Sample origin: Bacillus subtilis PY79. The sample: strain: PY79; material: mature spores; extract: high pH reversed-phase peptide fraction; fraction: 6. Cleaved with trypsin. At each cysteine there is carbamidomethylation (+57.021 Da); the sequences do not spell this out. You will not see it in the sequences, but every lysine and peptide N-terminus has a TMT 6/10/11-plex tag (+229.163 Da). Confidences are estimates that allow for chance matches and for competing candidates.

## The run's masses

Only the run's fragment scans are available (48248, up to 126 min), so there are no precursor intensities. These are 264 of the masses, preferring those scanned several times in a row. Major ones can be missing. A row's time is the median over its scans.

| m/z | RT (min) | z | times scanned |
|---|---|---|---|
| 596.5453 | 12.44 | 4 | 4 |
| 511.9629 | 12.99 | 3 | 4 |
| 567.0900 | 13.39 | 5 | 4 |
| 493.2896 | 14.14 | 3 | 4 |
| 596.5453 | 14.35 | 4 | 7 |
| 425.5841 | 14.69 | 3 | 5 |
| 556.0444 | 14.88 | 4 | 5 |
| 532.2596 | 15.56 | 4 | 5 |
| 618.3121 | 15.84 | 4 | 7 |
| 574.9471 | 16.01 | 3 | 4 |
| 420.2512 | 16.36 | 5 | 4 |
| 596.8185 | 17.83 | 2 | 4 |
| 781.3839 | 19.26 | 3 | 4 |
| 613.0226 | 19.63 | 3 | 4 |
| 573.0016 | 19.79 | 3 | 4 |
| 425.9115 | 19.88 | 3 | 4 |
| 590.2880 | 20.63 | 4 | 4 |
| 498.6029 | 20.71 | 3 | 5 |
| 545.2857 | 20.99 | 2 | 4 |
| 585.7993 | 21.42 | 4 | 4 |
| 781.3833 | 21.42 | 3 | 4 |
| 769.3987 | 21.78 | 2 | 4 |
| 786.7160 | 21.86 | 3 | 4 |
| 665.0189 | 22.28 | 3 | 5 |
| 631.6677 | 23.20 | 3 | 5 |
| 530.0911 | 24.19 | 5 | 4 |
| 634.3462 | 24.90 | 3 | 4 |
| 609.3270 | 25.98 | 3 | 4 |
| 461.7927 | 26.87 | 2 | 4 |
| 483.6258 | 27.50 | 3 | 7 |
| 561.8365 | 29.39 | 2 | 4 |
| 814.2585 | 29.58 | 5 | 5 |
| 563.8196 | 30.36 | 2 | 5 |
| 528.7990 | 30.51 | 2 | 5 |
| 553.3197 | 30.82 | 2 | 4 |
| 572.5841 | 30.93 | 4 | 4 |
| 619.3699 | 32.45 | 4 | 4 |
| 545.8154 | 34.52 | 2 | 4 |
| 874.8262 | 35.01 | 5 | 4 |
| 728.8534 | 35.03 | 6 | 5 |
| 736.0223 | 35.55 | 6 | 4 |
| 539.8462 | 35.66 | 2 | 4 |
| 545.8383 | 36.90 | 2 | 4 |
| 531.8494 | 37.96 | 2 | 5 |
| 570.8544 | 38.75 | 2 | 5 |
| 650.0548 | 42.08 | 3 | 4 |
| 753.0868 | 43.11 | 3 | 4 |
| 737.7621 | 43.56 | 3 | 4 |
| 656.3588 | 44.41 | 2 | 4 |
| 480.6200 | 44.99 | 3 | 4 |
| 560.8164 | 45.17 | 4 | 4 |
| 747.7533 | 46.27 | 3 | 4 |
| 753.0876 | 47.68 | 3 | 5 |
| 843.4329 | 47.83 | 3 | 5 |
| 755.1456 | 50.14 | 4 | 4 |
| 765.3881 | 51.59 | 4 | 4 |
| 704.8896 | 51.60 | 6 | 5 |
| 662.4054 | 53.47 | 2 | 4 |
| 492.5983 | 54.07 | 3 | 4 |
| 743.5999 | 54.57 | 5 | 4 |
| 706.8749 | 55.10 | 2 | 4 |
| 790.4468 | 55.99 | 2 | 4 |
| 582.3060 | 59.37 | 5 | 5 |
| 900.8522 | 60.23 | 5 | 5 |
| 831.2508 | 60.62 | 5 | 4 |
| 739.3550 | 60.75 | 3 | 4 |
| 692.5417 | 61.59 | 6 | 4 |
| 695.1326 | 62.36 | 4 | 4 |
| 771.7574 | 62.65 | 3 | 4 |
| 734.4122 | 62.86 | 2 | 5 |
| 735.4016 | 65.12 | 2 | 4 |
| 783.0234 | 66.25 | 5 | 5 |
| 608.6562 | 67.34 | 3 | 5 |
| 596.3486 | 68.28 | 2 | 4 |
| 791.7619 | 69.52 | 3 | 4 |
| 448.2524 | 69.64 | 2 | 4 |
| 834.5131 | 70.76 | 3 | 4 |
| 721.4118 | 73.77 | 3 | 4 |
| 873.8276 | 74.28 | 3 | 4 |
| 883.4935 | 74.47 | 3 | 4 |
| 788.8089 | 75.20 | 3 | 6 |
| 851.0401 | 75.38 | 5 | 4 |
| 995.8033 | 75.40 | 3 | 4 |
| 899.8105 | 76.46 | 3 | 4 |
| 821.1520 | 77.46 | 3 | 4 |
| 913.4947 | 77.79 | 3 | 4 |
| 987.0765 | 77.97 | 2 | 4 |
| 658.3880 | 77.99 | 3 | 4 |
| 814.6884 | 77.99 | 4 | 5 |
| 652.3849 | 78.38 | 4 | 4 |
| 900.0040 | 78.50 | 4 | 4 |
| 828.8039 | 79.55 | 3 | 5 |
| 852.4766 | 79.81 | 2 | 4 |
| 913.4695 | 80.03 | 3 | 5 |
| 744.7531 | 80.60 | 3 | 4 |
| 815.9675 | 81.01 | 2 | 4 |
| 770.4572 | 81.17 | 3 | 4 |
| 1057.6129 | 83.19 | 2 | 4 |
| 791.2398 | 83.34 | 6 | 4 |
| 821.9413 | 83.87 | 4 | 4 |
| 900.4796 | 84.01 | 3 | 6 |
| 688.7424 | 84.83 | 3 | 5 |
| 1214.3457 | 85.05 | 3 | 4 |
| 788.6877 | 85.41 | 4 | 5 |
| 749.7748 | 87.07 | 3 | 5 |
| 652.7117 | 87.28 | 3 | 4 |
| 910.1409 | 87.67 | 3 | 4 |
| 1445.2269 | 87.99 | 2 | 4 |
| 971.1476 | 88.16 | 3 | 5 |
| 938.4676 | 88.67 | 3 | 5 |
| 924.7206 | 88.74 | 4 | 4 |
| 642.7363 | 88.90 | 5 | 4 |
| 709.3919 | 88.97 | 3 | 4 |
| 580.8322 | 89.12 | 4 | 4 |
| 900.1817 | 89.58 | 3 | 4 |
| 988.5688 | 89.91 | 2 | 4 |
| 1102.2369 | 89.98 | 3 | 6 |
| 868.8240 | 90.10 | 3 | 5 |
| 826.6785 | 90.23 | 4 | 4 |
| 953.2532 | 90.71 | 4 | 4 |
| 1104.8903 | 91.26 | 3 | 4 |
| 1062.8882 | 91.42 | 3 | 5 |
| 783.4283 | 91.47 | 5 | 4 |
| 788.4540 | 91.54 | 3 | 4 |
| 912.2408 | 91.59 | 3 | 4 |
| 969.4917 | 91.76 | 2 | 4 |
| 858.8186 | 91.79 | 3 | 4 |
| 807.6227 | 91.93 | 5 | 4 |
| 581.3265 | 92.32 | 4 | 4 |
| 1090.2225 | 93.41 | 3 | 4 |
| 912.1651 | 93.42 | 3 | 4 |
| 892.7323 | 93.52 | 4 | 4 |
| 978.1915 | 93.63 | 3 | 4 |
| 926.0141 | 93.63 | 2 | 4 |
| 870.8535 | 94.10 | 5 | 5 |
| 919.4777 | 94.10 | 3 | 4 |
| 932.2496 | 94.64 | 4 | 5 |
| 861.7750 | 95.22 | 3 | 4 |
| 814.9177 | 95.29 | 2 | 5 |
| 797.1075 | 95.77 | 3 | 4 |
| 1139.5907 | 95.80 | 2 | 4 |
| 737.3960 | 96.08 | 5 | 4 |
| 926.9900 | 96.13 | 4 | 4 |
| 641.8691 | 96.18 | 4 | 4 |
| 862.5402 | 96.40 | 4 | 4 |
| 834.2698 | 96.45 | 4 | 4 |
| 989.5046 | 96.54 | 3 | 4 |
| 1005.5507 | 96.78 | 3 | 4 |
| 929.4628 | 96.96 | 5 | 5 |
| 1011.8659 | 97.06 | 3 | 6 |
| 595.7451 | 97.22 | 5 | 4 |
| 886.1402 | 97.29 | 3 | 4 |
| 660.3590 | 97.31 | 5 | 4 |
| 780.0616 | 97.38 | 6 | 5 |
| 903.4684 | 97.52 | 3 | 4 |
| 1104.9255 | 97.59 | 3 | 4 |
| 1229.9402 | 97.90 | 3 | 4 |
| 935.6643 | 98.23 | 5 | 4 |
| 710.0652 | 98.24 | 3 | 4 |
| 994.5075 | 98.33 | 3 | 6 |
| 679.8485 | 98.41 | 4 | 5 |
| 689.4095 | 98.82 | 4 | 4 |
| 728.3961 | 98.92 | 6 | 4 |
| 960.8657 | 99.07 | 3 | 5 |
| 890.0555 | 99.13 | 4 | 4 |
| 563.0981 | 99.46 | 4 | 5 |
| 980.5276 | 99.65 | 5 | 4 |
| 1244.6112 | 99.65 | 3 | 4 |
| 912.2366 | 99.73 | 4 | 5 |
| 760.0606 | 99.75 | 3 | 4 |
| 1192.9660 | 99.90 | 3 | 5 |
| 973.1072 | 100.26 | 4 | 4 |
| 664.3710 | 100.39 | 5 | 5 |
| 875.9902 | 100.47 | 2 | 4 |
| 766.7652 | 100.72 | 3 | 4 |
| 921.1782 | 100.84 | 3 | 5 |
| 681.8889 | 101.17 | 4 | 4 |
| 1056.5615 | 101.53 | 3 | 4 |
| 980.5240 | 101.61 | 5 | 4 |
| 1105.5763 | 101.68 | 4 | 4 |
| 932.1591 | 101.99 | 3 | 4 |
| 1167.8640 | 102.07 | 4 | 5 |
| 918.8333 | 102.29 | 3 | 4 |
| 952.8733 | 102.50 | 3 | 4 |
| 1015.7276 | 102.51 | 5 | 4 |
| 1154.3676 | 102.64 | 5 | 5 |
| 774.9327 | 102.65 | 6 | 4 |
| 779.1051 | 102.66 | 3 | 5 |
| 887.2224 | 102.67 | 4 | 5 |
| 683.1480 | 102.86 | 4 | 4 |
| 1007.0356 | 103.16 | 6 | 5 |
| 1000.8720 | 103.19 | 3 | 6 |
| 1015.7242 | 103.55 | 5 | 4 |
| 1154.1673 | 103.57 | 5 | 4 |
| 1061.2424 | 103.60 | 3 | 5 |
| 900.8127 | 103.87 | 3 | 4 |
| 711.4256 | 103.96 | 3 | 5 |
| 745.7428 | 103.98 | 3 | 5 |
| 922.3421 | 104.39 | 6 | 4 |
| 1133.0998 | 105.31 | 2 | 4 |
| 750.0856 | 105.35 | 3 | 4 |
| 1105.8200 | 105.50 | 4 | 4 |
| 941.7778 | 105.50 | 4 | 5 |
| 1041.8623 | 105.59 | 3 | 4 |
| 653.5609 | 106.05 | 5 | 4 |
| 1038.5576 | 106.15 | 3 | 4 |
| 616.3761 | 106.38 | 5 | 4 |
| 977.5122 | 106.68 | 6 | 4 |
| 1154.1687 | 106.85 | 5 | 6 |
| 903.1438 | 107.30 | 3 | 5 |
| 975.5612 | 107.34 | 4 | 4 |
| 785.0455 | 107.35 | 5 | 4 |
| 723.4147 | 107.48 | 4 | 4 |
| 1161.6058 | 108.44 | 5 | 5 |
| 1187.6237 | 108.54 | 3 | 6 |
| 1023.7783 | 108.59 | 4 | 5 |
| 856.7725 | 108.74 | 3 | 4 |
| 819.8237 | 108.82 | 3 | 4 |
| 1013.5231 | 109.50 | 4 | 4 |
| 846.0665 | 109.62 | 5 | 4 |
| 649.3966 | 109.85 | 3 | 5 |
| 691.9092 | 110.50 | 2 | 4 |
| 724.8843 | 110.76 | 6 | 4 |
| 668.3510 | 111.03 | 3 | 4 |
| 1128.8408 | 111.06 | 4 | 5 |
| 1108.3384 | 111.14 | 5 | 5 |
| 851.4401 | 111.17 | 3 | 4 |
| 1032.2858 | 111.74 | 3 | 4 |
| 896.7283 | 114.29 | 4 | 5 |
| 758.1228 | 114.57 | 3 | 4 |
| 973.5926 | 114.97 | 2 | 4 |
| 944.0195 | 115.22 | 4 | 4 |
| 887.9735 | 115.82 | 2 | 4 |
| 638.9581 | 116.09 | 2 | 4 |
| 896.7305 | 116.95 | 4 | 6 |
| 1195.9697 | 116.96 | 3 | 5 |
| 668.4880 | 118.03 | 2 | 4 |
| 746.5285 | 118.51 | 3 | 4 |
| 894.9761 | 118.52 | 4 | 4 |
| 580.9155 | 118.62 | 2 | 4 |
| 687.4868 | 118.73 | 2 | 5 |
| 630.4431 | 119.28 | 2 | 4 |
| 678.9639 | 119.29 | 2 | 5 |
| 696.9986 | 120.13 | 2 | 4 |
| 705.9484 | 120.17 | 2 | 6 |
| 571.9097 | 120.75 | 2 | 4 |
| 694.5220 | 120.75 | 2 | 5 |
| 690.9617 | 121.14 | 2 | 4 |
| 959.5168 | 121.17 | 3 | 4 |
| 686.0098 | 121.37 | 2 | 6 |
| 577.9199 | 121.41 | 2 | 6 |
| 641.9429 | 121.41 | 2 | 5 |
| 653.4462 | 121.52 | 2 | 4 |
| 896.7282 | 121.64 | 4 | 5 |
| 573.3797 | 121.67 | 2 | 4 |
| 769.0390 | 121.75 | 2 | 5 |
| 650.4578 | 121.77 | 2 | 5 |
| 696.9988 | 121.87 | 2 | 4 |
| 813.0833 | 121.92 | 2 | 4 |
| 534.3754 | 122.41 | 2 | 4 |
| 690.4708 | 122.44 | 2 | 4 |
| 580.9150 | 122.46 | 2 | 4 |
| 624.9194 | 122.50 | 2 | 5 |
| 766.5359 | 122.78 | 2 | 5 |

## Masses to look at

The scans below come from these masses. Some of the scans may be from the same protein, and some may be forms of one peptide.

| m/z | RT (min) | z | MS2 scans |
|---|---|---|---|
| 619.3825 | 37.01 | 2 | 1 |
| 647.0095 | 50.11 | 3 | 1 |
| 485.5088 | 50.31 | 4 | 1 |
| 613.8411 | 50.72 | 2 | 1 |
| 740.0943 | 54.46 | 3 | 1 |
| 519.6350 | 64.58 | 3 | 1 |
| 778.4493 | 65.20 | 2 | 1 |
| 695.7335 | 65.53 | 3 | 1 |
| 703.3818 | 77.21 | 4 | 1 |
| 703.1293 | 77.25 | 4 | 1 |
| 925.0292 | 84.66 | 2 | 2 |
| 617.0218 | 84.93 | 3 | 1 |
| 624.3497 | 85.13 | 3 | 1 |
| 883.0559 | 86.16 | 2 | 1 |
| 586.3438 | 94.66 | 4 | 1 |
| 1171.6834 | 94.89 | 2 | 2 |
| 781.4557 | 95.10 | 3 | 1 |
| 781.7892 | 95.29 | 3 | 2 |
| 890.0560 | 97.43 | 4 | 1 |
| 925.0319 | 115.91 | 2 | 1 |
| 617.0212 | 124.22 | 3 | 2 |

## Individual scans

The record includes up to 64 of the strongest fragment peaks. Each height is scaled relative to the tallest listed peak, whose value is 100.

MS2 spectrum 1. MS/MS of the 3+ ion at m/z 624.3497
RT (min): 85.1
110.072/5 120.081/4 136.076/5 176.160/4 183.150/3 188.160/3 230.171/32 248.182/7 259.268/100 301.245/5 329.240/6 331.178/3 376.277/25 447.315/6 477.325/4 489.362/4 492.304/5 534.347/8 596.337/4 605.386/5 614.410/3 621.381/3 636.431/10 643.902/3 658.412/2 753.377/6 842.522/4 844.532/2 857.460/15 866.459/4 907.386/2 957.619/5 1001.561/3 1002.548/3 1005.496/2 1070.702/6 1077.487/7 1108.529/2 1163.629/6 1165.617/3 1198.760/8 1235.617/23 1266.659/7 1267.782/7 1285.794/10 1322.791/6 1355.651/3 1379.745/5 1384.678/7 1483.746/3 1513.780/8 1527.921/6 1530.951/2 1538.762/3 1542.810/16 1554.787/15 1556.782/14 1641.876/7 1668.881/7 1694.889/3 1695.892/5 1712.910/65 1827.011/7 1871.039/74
Explained peaks:
Imm-F	120.081
Imm-Y	136.076
intact tag	230.171
a1	301.245
b1	329.240
y1	376.277
y2	489.362
b2	492.304
b3	605.386
y3	636.431
y7	1002.548
y8	1165.617
b9	1235.617
y9	1266.659
y10	1379.745
y11	1542.810
prec	1871.039
Sequences that fit:
- VYITYGTADFLK and a sodium ion in place of a proton (+21.982 Da), position not fixed by the fragments: 90%

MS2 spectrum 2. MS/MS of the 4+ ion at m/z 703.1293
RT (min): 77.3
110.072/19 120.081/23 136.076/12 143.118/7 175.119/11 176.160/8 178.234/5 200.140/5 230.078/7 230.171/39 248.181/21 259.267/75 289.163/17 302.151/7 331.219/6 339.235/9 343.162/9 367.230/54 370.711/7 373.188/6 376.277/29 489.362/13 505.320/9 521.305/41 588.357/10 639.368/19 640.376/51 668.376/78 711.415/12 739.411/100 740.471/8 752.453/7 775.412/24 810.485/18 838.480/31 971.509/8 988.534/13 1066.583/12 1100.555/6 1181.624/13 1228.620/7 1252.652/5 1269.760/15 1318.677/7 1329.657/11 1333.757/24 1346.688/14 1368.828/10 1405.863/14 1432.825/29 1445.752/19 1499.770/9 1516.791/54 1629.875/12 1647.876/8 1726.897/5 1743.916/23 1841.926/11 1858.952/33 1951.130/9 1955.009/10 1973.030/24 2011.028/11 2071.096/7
Explained peaks:
Imm-H	110.072
Imm-F	120.081
y1	175.119
int(N(deam)N)	230.078
intact tag	230.171
y2	289.163
int(PGF)	302.151
a1	339.235
int(LN(deam)N)	343.162
b1	367.230
int(PGFA)	373.188
b3	521.305
a4	640.376
b4	668.376
a5	711.415
b5	739.411
y6	775.412
a6	810.485
b6	838.480
y8-NH3	971.509
y8	988.534
b8	1066.583
y9-NH3	1100.555
y10-NH3	1228.620
y11-NH3	1329.657
y11	1346.688
y12	1445.752
y13-NH3	1499.770
y13	1516.791
y14	1629.875
y15-NH3	1726.897
y15	1743.916
y16-NH3	1841.926
y16	1858.952
y17-NH3	1955.009
y18	2071.096
Sequences that fit:
- HPGFAVLN(deam)NIAVTQEGRPLFENR: 95%

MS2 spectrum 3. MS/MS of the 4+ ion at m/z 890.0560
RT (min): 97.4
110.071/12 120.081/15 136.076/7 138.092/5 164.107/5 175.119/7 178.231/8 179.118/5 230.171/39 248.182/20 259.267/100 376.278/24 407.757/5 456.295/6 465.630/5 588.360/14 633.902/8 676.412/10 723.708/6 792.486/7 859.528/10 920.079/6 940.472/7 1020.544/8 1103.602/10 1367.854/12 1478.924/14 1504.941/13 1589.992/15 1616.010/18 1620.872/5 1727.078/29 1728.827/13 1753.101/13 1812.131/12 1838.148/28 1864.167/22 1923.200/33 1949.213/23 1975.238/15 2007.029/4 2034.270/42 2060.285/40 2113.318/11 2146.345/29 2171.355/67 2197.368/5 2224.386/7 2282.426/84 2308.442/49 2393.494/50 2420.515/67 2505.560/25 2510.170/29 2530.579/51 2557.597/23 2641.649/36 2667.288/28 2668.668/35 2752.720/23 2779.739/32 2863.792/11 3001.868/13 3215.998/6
Explained peaks: none made
Sequences that fit: no peptide assigned

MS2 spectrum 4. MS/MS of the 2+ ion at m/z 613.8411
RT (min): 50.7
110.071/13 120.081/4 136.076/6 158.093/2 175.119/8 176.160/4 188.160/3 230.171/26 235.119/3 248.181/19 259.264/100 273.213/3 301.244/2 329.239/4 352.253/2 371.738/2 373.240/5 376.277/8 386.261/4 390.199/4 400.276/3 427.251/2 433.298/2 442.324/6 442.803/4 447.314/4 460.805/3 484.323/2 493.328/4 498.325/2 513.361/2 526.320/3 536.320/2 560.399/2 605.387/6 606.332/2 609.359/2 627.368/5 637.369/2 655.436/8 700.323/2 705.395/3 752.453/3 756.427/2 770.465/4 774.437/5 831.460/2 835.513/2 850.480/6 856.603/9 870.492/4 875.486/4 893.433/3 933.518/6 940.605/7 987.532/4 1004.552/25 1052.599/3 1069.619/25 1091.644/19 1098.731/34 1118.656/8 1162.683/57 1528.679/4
Explained peaks:
Imm-F	120.081
y1-NH3	158.093
y1	175.119
intact tag	230.171
b2-CH4SO	427.251
b3-CH4SO	526.320
y4	536.320
b4-CH4SO	627.368
y5	637.369
b5-CH4SO	774.437
y7	850.480
b6-CH4SO	875.486
Sequences that fit:
- M(ox)NVTFTLR: 90%

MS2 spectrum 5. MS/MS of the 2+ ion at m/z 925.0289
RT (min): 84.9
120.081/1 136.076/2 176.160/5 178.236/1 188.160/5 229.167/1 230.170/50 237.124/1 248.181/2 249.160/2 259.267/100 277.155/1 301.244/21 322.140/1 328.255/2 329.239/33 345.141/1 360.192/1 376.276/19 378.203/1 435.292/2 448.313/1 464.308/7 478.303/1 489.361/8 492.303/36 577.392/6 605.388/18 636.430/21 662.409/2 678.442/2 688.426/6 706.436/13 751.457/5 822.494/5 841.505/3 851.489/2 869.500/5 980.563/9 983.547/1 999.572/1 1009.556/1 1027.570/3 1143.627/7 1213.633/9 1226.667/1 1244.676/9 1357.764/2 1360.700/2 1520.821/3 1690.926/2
Against scan 1, this peptide measures about 21.98 Da lighter. Recurring here: scan 1's b1, b2, b3, y1, y2 and y3. Shifted by that mass: scan 1's b9 to 1213.633, y7 to 980.563, y8 to 1143.627, y9 to 1244.676, y10 to 1357.764.
Explained peaks:
Imm-F	120.081
Imm-Y	136.076
intact tag	230.170
int(YI-CO)	249.160
int(YI)	277.155
a1	301.244
int(TYG)	322.140
b1	329.239
int(GTAD)	345.141
int(YIT-H2O)	360.192
y1	376.276
int(YIT)	378.203
a2	464.308
y2	489.361
b2	492.303
a3	577.392
b3	605.388
y3	636.430
a4	678.442
b4-H2O	688.426
b4	706.436
y4	751.457
y5	822.494
a5	841.505
b5-H2O	851.489
b5	869.500
y7	980.563
a7	999.572
b7-H2O	1009.556
b7	1027.570
y8	1143.627
b9	1213.633
y9-H2O	1226.667
y9	1244.676
y10	1357.764
b10	1360.700
y11	1520.821
Sequences that fit:
- VYITYGTADFLK: 99%

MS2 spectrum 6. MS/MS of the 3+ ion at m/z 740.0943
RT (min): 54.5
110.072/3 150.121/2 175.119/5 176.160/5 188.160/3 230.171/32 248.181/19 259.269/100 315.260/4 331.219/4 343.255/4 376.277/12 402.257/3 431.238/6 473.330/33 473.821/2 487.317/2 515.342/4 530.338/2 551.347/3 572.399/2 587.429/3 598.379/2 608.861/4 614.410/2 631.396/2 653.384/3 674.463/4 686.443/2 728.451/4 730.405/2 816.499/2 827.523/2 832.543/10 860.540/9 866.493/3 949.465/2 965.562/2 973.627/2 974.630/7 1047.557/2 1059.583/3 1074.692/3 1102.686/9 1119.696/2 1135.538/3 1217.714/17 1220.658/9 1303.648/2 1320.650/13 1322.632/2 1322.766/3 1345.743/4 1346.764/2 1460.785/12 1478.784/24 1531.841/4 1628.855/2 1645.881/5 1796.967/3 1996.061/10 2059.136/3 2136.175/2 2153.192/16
Explained peaks:
intact tag	230.171
y1	376.277
y2	473.330
b4++	487.317
b5++	551.347
y3	572.399
b1	587.429
b6++	608.861
b2	674.463
y4	686.443
b8++	730.405
a3	832.543
b3	860.540
b4	973.627
b4 isotope	974.630
Sequences that fit:
- KSWLQN(deam)ENANVPK via the M+2 peak: 80%
- KSWLQ(deam)NENANVPK via the M+2 peak: 5%

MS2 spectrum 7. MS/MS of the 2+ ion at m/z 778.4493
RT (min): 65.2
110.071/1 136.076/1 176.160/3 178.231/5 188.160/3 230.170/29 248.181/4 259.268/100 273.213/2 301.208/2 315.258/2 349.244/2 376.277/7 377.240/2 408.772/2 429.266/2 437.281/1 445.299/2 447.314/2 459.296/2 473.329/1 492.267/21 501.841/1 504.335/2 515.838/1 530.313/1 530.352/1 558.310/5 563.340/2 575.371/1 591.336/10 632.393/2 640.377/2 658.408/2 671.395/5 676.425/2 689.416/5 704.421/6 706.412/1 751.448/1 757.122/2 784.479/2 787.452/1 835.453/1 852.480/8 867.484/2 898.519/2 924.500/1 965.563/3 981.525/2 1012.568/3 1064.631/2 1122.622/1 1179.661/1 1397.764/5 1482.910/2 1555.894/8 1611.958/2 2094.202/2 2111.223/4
Explained peaks:
Imm-Y	136.076
intact tag	230.170
a1	349.244
y1	376.277
b1	377.240
b2	492.267
y2	504.335
a3	563.340
y3	575.371
b3	591.336
y4	632.393
a4	676.425
y5	689.416
b4	704.421
y6-NH3	835.453
y6	852.480
b5	867.484
b6	924.500
y7	965.563
b7	981.525
y8	1064.631
y9	1179.661
prec	1555.894
Sequences that fit:
- FDVIYGGAQK: 99%

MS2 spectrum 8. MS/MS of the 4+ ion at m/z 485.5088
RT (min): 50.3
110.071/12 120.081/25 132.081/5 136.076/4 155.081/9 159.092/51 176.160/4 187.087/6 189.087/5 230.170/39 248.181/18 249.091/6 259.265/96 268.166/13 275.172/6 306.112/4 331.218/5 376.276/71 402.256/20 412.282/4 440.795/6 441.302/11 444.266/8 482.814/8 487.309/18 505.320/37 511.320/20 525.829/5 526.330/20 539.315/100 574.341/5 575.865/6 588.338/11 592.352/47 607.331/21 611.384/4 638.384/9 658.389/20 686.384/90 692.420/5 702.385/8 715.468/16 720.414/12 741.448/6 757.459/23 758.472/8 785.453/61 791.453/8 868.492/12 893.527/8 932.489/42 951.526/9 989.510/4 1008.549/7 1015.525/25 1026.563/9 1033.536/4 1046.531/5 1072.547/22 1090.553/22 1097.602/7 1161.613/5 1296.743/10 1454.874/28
Explained peaks:
Imm-H	110.071
Imm-F	120.081
Imm-W	159.092
intact tag	230.170
int(M(ox)T)	249.091
int(M(ox)TG)	306.112
b1	331.218
y1	376.276
b2	402.256
y2-H2O	487.309
y2	505.320
a3	511.320
b3	539.315
y3-H2O	574.341
y3	592.352
a4	658.389
b4	686.384
a5	757.459
b5	785.453
b6-CH4SO	868.492
b6	932.489
b7-H2O	1015.525
b8-CH4SO	1026.563
b7	1033.536
b8-H2O	1072.547
b8	1090.553
b9-CH4SO	1097.602
Sequences that fit:
- TAHFVM(ox)TGAWSEK: 99%

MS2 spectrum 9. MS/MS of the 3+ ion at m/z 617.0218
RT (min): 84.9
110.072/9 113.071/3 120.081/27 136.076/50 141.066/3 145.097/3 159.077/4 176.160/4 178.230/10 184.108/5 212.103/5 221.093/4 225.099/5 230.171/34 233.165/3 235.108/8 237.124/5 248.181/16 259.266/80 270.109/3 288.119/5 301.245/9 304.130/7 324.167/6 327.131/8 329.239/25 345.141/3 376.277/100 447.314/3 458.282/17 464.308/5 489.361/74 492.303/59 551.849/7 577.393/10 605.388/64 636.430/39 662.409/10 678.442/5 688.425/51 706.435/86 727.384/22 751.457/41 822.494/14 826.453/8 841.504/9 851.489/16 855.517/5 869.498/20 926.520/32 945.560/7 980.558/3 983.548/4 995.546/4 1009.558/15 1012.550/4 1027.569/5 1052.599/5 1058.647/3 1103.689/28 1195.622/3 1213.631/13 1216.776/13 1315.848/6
Same neutral mass as scan 5, in a different charge state and at about the same time. Recurring here: scan 5's b7, b9, y1, y2, y3, y4, y5 and y7.
Explained peaks:
Imm-F	120.081
Imm-Y	136.076
int(GT-H2O)	141.066
int(GT)	159.077
int(YG)	221.093
intact tag	230.171
int(TAD-H2O)	270.109
int(TAD)	288.119
a1	301.245
b1	329.239
int(GTAD)	345.141
y1	376.277
a2	464.308
y2	489.361
b2	492.303
a3	577.393
b3	605.388
y3	636.430
a4	678.442
b4-H2O	688.425
b4	706.435
y4	751.457
y5	822.494
a5	841.504
b5-H2O	851.489
b5	869.498
b6	926.520
y7	980.558
b7-H2O	1009.558
b7	1027.569
b9-H2O	1195.622
b9	1213.631
Sequences that fit:
- VYITYGTADFLK: 99%

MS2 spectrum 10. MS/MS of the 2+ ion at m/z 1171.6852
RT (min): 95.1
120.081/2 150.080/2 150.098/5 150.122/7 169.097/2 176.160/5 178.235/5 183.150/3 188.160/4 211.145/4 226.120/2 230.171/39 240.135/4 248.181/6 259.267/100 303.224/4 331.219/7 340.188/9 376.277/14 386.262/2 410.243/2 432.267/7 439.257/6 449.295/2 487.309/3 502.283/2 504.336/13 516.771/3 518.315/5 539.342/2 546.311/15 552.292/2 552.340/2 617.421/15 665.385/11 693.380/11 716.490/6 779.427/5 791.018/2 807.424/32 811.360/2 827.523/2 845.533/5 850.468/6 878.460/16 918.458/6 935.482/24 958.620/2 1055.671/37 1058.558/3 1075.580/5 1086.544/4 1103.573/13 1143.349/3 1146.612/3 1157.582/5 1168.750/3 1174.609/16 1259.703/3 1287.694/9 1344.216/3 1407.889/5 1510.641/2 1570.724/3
Explained peaks:
Imm-F	120.081
int(PA)	169.097
int(LP-CO)	183.150
int(LP)	211.145
int(AGP)	226.120
intact tag	230.171
int(PAA)	240.135
a1	303.224
b1	331.219
int(PLE)	340.188
y1	376.277
b2	432.267
int(PLEV)	439.257
y2-NH3	487.309
y2	504.336
a3	518.315
b3	546.311
int(PLEVL)	552.340
y3	617.421
a4	665.385
b4	693.380
y4	716.490
a5	779.427
b5	807.424
y5-H2O	827.523
y5	845.533
a6	850.468
b6	878.460
b7-NH3	918.458
b7	935.482
y6	958.620
y7	1055.671
a9	1075.580
b9-NH3	1086.544
b9	1103.573
a10	1146.612
b10-NH3	1157.582
y8	1168.750
b10	1174.609
a11	1259.703
b11	1287.694
y11	1407.889
Sequences that fit:
- TTNFNAGPAALPLEVLQK: 90%

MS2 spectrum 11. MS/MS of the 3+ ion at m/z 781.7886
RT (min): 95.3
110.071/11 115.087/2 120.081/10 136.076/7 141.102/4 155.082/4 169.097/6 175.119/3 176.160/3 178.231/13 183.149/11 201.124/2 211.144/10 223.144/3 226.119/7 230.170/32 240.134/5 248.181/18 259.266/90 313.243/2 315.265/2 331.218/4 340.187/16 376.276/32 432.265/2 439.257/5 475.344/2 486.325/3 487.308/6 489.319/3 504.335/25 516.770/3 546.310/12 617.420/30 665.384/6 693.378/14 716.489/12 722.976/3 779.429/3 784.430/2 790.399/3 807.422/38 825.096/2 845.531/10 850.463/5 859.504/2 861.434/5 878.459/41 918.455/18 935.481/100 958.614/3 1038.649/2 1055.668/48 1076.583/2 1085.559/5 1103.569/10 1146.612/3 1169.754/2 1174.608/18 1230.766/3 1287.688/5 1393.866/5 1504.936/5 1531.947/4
Explained peaks:
Imm-F	120.081
int(PA-CO)	141.102
int(GP)	155.082
int(PA)	169.097
int(LP-CO)	183.149
int(LP)	211.144
int(AGP)	226.119
intact tag	230.170
int(PAA)	240.134
b1	331.218
int(PLE)	340.187
y1	376.276
b2	432.265
int(PLEV)	439.257
y2-H2O	486.325
y2-NH3	487.308
y2	504.335
b3	546.310
y3	617.420
a4	665.384
b4	693.378
y4	716.489
a5	779.429
b5-NH3	790.399
b5	807.422
y5	845.531
a6	850.463
b6-NH3	861.434
b6	878.459
b7-NH3	918.455
b7	935.481
y6	958.614
y7-NH3	1038.649
y7	1055.668
b9-H2O	1085.559
b9	1103.569
a10	1146.612
b10	1174.608
b11	1287.688
Sequences that fit:
- TTNFNAGPAALPLEVLQK via the M+1 peak: 99%

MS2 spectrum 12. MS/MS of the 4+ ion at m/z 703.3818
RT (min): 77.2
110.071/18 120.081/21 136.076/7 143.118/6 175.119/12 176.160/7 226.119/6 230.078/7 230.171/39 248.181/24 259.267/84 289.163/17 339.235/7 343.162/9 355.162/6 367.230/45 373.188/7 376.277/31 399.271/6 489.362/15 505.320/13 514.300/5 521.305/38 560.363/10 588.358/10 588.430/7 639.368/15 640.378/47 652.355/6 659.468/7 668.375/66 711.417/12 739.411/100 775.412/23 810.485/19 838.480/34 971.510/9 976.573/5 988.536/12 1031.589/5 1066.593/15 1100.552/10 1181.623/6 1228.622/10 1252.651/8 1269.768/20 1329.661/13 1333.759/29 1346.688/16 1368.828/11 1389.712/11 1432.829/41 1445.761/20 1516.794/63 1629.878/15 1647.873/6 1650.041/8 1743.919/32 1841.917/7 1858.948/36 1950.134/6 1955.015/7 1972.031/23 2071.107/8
Explained peaks:
Imm-H	110.071
Imm-F	120.081
y1	175.119
int(N(deam)N)	230.078
intact tag	230.171
y2	289.163
a1	339.235
int(LN(deam)N)	343.162
b1	367.230
int(PGFA)	373.188
b3	521.305
a4	640.378
b4	668.375
a5	711.417
b5	739.411
y6	775.412
a6	810.485
b6	838.480
y8-NH3	971.510
y8	988.536
b8	1066.593
y9-NH3	1100.552
y10-NH3	1228.622
y11-NH3	1329.661
y11	1346.688
y12	1445.761
y13	1516.794
y14	1629.878
y15	1743.919
y16-NH3	1841.917
y16	1858.948
y17-NH3	1955.015
y17	1972.031
y18	2071.107
Sequences that fit:
- HPGFAVLN(deam)NIAVTQEGRPLFENR via the M+1 peak: 85%

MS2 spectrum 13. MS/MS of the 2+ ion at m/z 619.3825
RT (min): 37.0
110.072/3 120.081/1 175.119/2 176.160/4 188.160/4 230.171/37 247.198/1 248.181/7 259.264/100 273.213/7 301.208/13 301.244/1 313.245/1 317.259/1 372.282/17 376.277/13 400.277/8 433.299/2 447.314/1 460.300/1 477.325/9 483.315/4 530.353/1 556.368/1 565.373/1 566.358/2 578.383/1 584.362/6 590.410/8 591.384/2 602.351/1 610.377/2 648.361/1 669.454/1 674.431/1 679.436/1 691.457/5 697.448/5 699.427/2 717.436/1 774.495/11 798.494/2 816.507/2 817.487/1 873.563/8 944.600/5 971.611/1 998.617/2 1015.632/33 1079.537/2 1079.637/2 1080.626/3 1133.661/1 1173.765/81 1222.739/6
Explained peaks:
intact tag	230.171
a1	273.213
b1	301.208
a2	372.282
y1	376.277
b2	400.277
y2-NH3	460.300
y2	477.325
b3-CH4SO	483.315
b4-CH4SO	584.362
y3	590.410
prec-H2O++	610.377
b4	648.361
y4-NH3	674.431
y4	691.457
b5-CH4SO	697.448
y5-CH4SO	774.495
b6-CH4SO	798.494
y6-CH4SO	873.563
Sequences that fit:
- AVM(ox)TITK: 98%

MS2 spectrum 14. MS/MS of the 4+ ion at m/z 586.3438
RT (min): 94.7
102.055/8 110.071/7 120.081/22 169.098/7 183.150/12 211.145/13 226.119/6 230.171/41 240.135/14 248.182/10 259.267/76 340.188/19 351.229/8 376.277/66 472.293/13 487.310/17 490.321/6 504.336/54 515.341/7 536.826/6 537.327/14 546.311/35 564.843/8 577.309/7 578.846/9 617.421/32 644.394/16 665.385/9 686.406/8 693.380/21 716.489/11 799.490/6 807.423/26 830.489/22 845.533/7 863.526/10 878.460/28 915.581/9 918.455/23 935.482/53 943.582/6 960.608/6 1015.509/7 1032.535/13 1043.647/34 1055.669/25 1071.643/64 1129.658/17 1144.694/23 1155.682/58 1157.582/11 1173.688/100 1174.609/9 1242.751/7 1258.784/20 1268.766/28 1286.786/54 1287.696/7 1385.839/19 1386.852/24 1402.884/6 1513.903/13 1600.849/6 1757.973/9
Same neutral mass as scan 10, at another charge and at about the same time. Recurring here: scan 10's b10, b11, y1, y2, y3, y4, y5 and y7.
Explained peaks:
Imm-E	102.055
Imm-F	120.081
int(AGP)	226.119
intact tag	230.171
int(PAA)	240.135
int(PLE)	340.188
y1	376.277
y2-NH3	487.310
y2	504.336
b3	546.311
y3	617.421
a4	665.385
b4	693.380
y4	716.489
b5	807.423
y5	845.533
b6	878.460
b7-NH3	918.455
b7	935.482
b8-NH3	1015.509
b8	1032.535
y7	1055.669
b10-NH3	1157.582
b10	1174.609
b11	1287.696
Sequences that fit:
- TTNFNAGPAALPLEVLQK: 99%

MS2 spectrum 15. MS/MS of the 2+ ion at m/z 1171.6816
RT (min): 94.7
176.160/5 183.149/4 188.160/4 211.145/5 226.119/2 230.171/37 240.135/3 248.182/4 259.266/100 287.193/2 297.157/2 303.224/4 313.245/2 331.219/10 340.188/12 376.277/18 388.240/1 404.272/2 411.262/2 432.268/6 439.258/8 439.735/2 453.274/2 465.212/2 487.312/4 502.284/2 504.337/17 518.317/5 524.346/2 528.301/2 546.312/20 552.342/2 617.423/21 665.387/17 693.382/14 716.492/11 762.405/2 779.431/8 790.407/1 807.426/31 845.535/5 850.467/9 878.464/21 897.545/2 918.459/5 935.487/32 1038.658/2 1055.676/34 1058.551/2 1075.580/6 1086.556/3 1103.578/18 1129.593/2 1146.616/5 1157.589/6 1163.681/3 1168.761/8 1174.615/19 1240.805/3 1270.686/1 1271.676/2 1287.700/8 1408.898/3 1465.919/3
The same neutral mass as scan 14, in a different charge state and at about the same time. The peaks in common include scan 14's b10, b11, y1, y2, y3, y4, y5 and y7.
Explained peaks:
int(LP-CO)	183.149
int(LP)	211.145
int(AGP)	226.119
intact tag	230.171
int(PAA)	240.135
int(AGPA)	297.157
a1	303.224
b1	331.219
int(PLE)	340.188
y1	376.277
a2	404.272
b2	432.268
int(PLEV)	439.258
int(LPLE)	453.274
y2-NH3	487.312
y2	504.337
a3	518.317
b3-H2O	528.301
b3	546.312
int(PLEVL)	552.342
y3	617.423
a4	665.387
b4	693.382
y4	716.492
a5	779.431
b5-NH3	790.407
b5	807.426
y5	845.535
a6	850.467
b6	878.464
b7-NH3	918.459
b7	935.487
y7	1055.676
a9	1075.580
b9-NH3	1086.556
b9	1103.578
a10	1146.616
b10-NH3	1157.589
y8	1168.761
b10	1174.615
b11	1287.700
Sequences that fit:
- TTNFNAGPAALPLEVLQK: 99%

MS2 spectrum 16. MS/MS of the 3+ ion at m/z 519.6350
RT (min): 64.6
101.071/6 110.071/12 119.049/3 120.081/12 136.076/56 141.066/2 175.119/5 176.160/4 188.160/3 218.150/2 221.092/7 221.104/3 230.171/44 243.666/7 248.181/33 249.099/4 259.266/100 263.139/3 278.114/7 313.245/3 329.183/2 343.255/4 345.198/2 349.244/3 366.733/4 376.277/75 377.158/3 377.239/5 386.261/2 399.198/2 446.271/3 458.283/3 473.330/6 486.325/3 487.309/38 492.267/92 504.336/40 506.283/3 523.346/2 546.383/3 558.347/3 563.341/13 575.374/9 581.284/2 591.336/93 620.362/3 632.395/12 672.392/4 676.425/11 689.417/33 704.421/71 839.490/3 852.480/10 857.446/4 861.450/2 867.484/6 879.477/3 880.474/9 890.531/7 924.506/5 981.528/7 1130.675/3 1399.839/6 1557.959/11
Explained peaks:
Imm-Q	101.071
Imm-F	120.081
Imm-Y	136.076
int(YG)	221.092
intact tag	230.171
int(YGG)	278.114
a1	349.244
y1	376.277
b1	377.239
y2-H2O	486.325
y2-NH3	487.309
b2	492.267
y2	504.336
y3-NH3	558.347
a3	563.341
y3	575.374
b3	591.336
y4	632.395
y5-NH3	672.392
a4	676.425
y5	689.417
b4	704.421
a5	839.490
y6	852.480
b5	867.484
b6	924.506
b7	981.528
Sequences that fit:
- FDVIYGGAQK via the M+1 peak: 99%

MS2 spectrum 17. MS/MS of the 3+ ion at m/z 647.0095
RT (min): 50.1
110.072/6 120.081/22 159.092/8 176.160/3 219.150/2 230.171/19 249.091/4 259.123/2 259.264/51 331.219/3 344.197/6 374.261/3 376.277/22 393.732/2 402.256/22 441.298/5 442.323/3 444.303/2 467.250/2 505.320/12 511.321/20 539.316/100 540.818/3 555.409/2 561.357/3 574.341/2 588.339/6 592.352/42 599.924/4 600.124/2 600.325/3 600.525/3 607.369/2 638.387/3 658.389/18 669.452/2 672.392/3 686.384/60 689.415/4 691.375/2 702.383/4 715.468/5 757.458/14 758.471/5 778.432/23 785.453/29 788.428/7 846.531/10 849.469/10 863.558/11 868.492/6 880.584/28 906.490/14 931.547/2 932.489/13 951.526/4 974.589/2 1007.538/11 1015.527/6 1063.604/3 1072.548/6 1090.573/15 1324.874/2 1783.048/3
Same neutral mass as scan 8, at another charge and at about the same time. The peaks in common include that scan's b2, b3, b4, b5, b6, y1, y2 and y3.
Explained peaks:
Imm-H	110.072
Imm-F	120.081
Imm-W	159.092
intact tag	230.171
int(M(ox)T)	249.091
b1	331.219
a2	374.261
y1	376.277
b2	402.256
y2	505.320
a3	511.321
b3	539.316
y3-H2O	574.341
y3	592.352
a4	658.389
b4	686.384
a5	757.458
y4	778.432
b5	785.453
y5	849.469
b6-CH4SO	868.492
y6	906.490
b6	932.489
y7	1007.538
b7-H2O	1015.527
b8-H2O	1072.548
y8-CH4SO	1090.573
Sequences that fit:
- TAHFVM(ox)TGAWSEK: 99%

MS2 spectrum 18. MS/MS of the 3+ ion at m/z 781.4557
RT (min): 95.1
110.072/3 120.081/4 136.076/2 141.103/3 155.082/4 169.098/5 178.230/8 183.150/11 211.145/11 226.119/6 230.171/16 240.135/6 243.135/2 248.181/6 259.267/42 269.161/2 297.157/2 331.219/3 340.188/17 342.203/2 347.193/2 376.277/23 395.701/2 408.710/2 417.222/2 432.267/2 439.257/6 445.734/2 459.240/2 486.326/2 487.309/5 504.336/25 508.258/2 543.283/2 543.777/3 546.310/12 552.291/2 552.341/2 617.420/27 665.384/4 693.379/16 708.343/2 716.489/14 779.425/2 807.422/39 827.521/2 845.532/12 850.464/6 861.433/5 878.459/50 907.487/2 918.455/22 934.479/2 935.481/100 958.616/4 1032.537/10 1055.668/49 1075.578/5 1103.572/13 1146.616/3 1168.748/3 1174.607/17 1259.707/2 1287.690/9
Same neutral mass as scan 14, at another charge and at about the same time. The peaks in common include that scan's b10, b11, y1, y2, y3, y4, y5 and y7.
Explained peaks:
Imm-F	120.081
int(PA-CO)	141.103
int(GP)	155.082
int(PA)	169.098
int(LP-CO)	183.150
int(LP)	211.145
int(AGP)	226.119
intact tag	230.171
int(PAA)	240.135
int(LE)	243.135
int(AGPA)	297.157
b1	331.219
int(PLE)	340.188
int(LEV)	342.203
y1	376.277
b2	432.267
int(PLEV)	439.257
y2-H2O	486.326
y2-NH3	487.309
y2	504.336
b3	546.310
int(PLEVL)	552.341
y3	617.420
a4	665.384
b4	693.379
y4	716.489
a5	779.425
b5	807.422
y5-H2O	827.521
y5	845.532
a6	850.464
b6-NH3	861.433
b6	878.459
a7	907.487
b7-NH3	918.455
b7	935.481
y6	958.616
b8	1032.537
y7	1055.668
a9	1075.578
b9	1103.572
a10	1146.616
y8	1168.748
b10	1174.607
b11	1287.690
Sequences that fit:
- TTNFNAGPAALPLEVLQK: 99%

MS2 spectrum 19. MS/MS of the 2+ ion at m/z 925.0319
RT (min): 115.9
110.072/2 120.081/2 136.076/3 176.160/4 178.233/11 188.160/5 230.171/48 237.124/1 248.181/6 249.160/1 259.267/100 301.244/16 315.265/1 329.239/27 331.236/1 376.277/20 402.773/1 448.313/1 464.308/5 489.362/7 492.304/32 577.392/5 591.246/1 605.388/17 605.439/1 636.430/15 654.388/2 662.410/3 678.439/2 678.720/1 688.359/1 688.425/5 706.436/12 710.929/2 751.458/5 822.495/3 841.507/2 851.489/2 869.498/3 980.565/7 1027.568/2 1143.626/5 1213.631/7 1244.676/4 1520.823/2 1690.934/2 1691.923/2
Same neutral mass as scan 9, in a different charge state, but 31 min later. Recurring here: scan 9's b7, b9, y1, y2, y3, y4, y5 and y7.
Explained peaks:
Imm-F	120.081
Imm-Y	136.076
intact tag	230.171
a1	301.244
b1	329.239
y1	376.277
a2	464.308
y2	489.362
b2	492.304
a3	577.392
b3	605.388
y3	636.430
a4	678.439
b4-H2O	688.425
b4	706.436
y4	751.458
y5	822.495
a5	841.507
b5-H2O	851.489
b5	869.498
y7	980.565
b7	1027.568
y8	1143.626
b9	1213.631
y9	1244.676
y11	1520.823
Sequences that fit:
- VYITYGTADFLK: 99%

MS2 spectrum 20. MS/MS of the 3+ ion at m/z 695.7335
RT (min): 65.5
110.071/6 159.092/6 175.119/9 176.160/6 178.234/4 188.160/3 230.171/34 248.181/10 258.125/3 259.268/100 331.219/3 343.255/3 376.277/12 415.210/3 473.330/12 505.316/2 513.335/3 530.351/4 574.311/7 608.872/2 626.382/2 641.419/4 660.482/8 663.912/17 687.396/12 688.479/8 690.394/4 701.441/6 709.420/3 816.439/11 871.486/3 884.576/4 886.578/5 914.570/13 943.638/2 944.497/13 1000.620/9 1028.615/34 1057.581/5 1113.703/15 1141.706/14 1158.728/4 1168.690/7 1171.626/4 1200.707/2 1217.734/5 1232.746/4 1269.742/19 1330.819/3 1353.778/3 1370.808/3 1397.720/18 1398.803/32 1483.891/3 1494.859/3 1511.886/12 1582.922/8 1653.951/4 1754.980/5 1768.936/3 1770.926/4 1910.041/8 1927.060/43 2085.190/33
Explained peaks:
Imm-W	159.092
y1	175.119
intact tag	230.171
b1	331.219
y3-NH3	415.210
y5	574.311
b7-H2O++	626.382
a2	660.482
y6	687.396
b2	688.479
y7	816.439
a4	886.578
b4	914.570
y8	944.497
a5	1000.620
b5	1028.615
y9	1057.581
a6	1113.703
b6	1141.706
y10	1171.626
a8	1370.808
y12	1397.720
b8	1398.803
a9	1483.891
b9-NH3	1494.859
b9	1511.886
b10	1582.922
b11	1653.951
y13	1754.980
prec	2085.190
Sequences that fit:
- TKPENIQEIAAWAR: 99%

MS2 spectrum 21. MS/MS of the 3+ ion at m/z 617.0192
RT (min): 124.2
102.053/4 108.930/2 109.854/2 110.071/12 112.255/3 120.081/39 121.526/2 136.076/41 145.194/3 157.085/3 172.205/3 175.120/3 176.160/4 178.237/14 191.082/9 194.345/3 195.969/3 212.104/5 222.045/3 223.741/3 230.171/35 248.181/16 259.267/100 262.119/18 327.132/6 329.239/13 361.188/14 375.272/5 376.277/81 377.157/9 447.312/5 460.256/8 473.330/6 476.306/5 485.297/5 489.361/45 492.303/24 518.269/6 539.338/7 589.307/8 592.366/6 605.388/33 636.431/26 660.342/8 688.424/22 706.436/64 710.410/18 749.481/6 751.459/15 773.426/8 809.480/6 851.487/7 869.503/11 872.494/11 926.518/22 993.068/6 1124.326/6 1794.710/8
Same neutral mass as scan 5, in a different charge state, but 39 min later. Shared peaks include scan 5's b2, b3, b4, b5, y1, y2, y3 and y4.
Explained peaks:
Imm-F	120.081
Imm-Y	136.076
intact tag	230.171
b1	329.239
y1	376.277
y2	489.361
b2	492.303
b3	605.388
y3	636.431
b4-H2O	688.424
b4	706.436
y4	751.459
b5-H2O	851.487
b5	869.503
b6	926.518
Sequences that fit:
- VYITYGTADFLK: 99%

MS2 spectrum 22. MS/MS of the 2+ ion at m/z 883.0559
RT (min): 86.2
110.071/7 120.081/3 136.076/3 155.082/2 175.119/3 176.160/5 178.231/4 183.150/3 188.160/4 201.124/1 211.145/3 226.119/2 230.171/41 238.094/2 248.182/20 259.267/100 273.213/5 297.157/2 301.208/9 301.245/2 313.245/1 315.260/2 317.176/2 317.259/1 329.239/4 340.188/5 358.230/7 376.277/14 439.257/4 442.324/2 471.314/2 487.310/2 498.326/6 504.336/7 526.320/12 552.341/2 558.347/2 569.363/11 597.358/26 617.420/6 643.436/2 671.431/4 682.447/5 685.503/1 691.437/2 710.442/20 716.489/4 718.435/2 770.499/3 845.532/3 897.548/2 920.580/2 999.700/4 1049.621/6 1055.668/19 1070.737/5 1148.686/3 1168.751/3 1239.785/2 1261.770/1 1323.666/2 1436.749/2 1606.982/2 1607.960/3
Relative to scan 18, the neutral mass is about 577.25 Da lighter. Recurring here: that scan's y1, y2, y3, y4, y5, y7 and y8. Shifted by that mass: scan 18's b6 to 301.208 (b1 here), b7 to 358.230 (b2 here), b9 to 526.320 (b4 here), b10 to 597.358 (b5 here), b11 to 710.442 (b6 here).
Explained peaks:
int(GPA)	226.119
intact tag	230.171
a1	273.213
int(GPAA)	297.157
b1	301.208
int(PLE)	340.188
b2	358.230
y1	376.277
int(PLEV)	439.257
y2-NH3	487.310
a4	498.326
y2	504.336
b4	526.320
int(PLEVL)	552.341
a5	569.363
b5	597.358
y3	617.420
a6	682.447
b6	710.442
y4	716.489
y5	845.532
b8	920.580
b9	1049.621
y7	1055.668
b10	1148.686
y8	1168.751
y9	1239.785
b11	1261.770
Sequences that fit:
- AGPAALPLEVLQK: 99%

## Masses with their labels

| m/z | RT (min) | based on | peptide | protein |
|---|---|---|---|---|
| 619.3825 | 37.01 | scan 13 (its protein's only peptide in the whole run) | AVM(ox)TITK | ykoH (rests on one peptide) |
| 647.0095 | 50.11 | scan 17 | TAHFVM(ox)TGAWSEK | serC |
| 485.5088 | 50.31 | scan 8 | TAHFVM(ox)TGAWSEK | serC |
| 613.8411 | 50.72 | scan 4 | M(ox)NVTFTLR | serC |
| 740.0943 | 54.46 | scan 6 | KSWLQN(deam)ENANVPK via the M+2 peak (uncertain) | serC |
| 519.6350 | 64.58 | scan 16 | FDVIYGGAQK via the M+1 peak | serC |
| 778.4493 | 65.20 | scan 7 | FDVIYGGAQK | serC |
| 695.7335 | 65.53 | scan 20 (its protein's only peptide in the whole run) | TKPENIQEIAAWAR | ybgG (rests on one peptide) |
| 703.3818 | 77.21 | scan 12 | HPGFAVLN(deam)NIAVTQEGRPLFENR via the M+1 peak | hmoB |
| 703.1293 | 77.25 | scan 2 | HPGFAVLN(deam)NIAVTQEGRPLFENR | hmoB |
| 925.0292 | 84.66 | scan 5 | VYITYGTADFLK | hmoB |
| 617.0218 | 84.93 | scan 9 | VYITYGTADFLK | hmoB |
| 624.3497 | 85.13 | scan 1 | VYITYGTADFLK plus a sodium ion in place of a proton (+21.982 Da), site not determined | hmoB |
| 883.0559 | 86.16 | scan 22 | AGPAALPLEVLQK | serC |
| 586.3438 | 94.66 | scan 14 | TTNFNAGPAALPLEVLQK | serC |
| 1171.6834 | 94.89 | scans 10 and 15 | TTNFNAGPAALPLEVLQK | serC |
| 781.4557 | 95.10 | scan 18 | TTNFNAGPAALPLEVLQK | serC |
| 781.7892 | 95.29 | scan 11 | TTNFNAGPAALPLEVLQK via the M+1 peak | serC |
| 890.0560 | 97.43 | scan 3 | not assigned | - |
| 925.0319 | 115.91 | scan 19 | VYITYGTADFLK | hmoB |
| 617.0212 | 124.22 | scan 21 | VYITYGTADFLK | hmoB |

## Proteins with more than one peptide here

- Scans 1, 2, 5, 9, 12, 19 and 21: 2 peptides of Heme-degrading monooxygenase HmoB (hmoB, P38049). These scans cover residues 3-14 and 63-85 of its 166 residues.
- Scans 4, 6, 7, 8, 10, 11, 14, 15, 16, 17, 18 and 22: 6 peptides of Phosphoserine aminotransferase (serC, P80862). These scans cover residues 4-21, 93-105, 185-194, 208-220 and 295-302 of its 359 residues.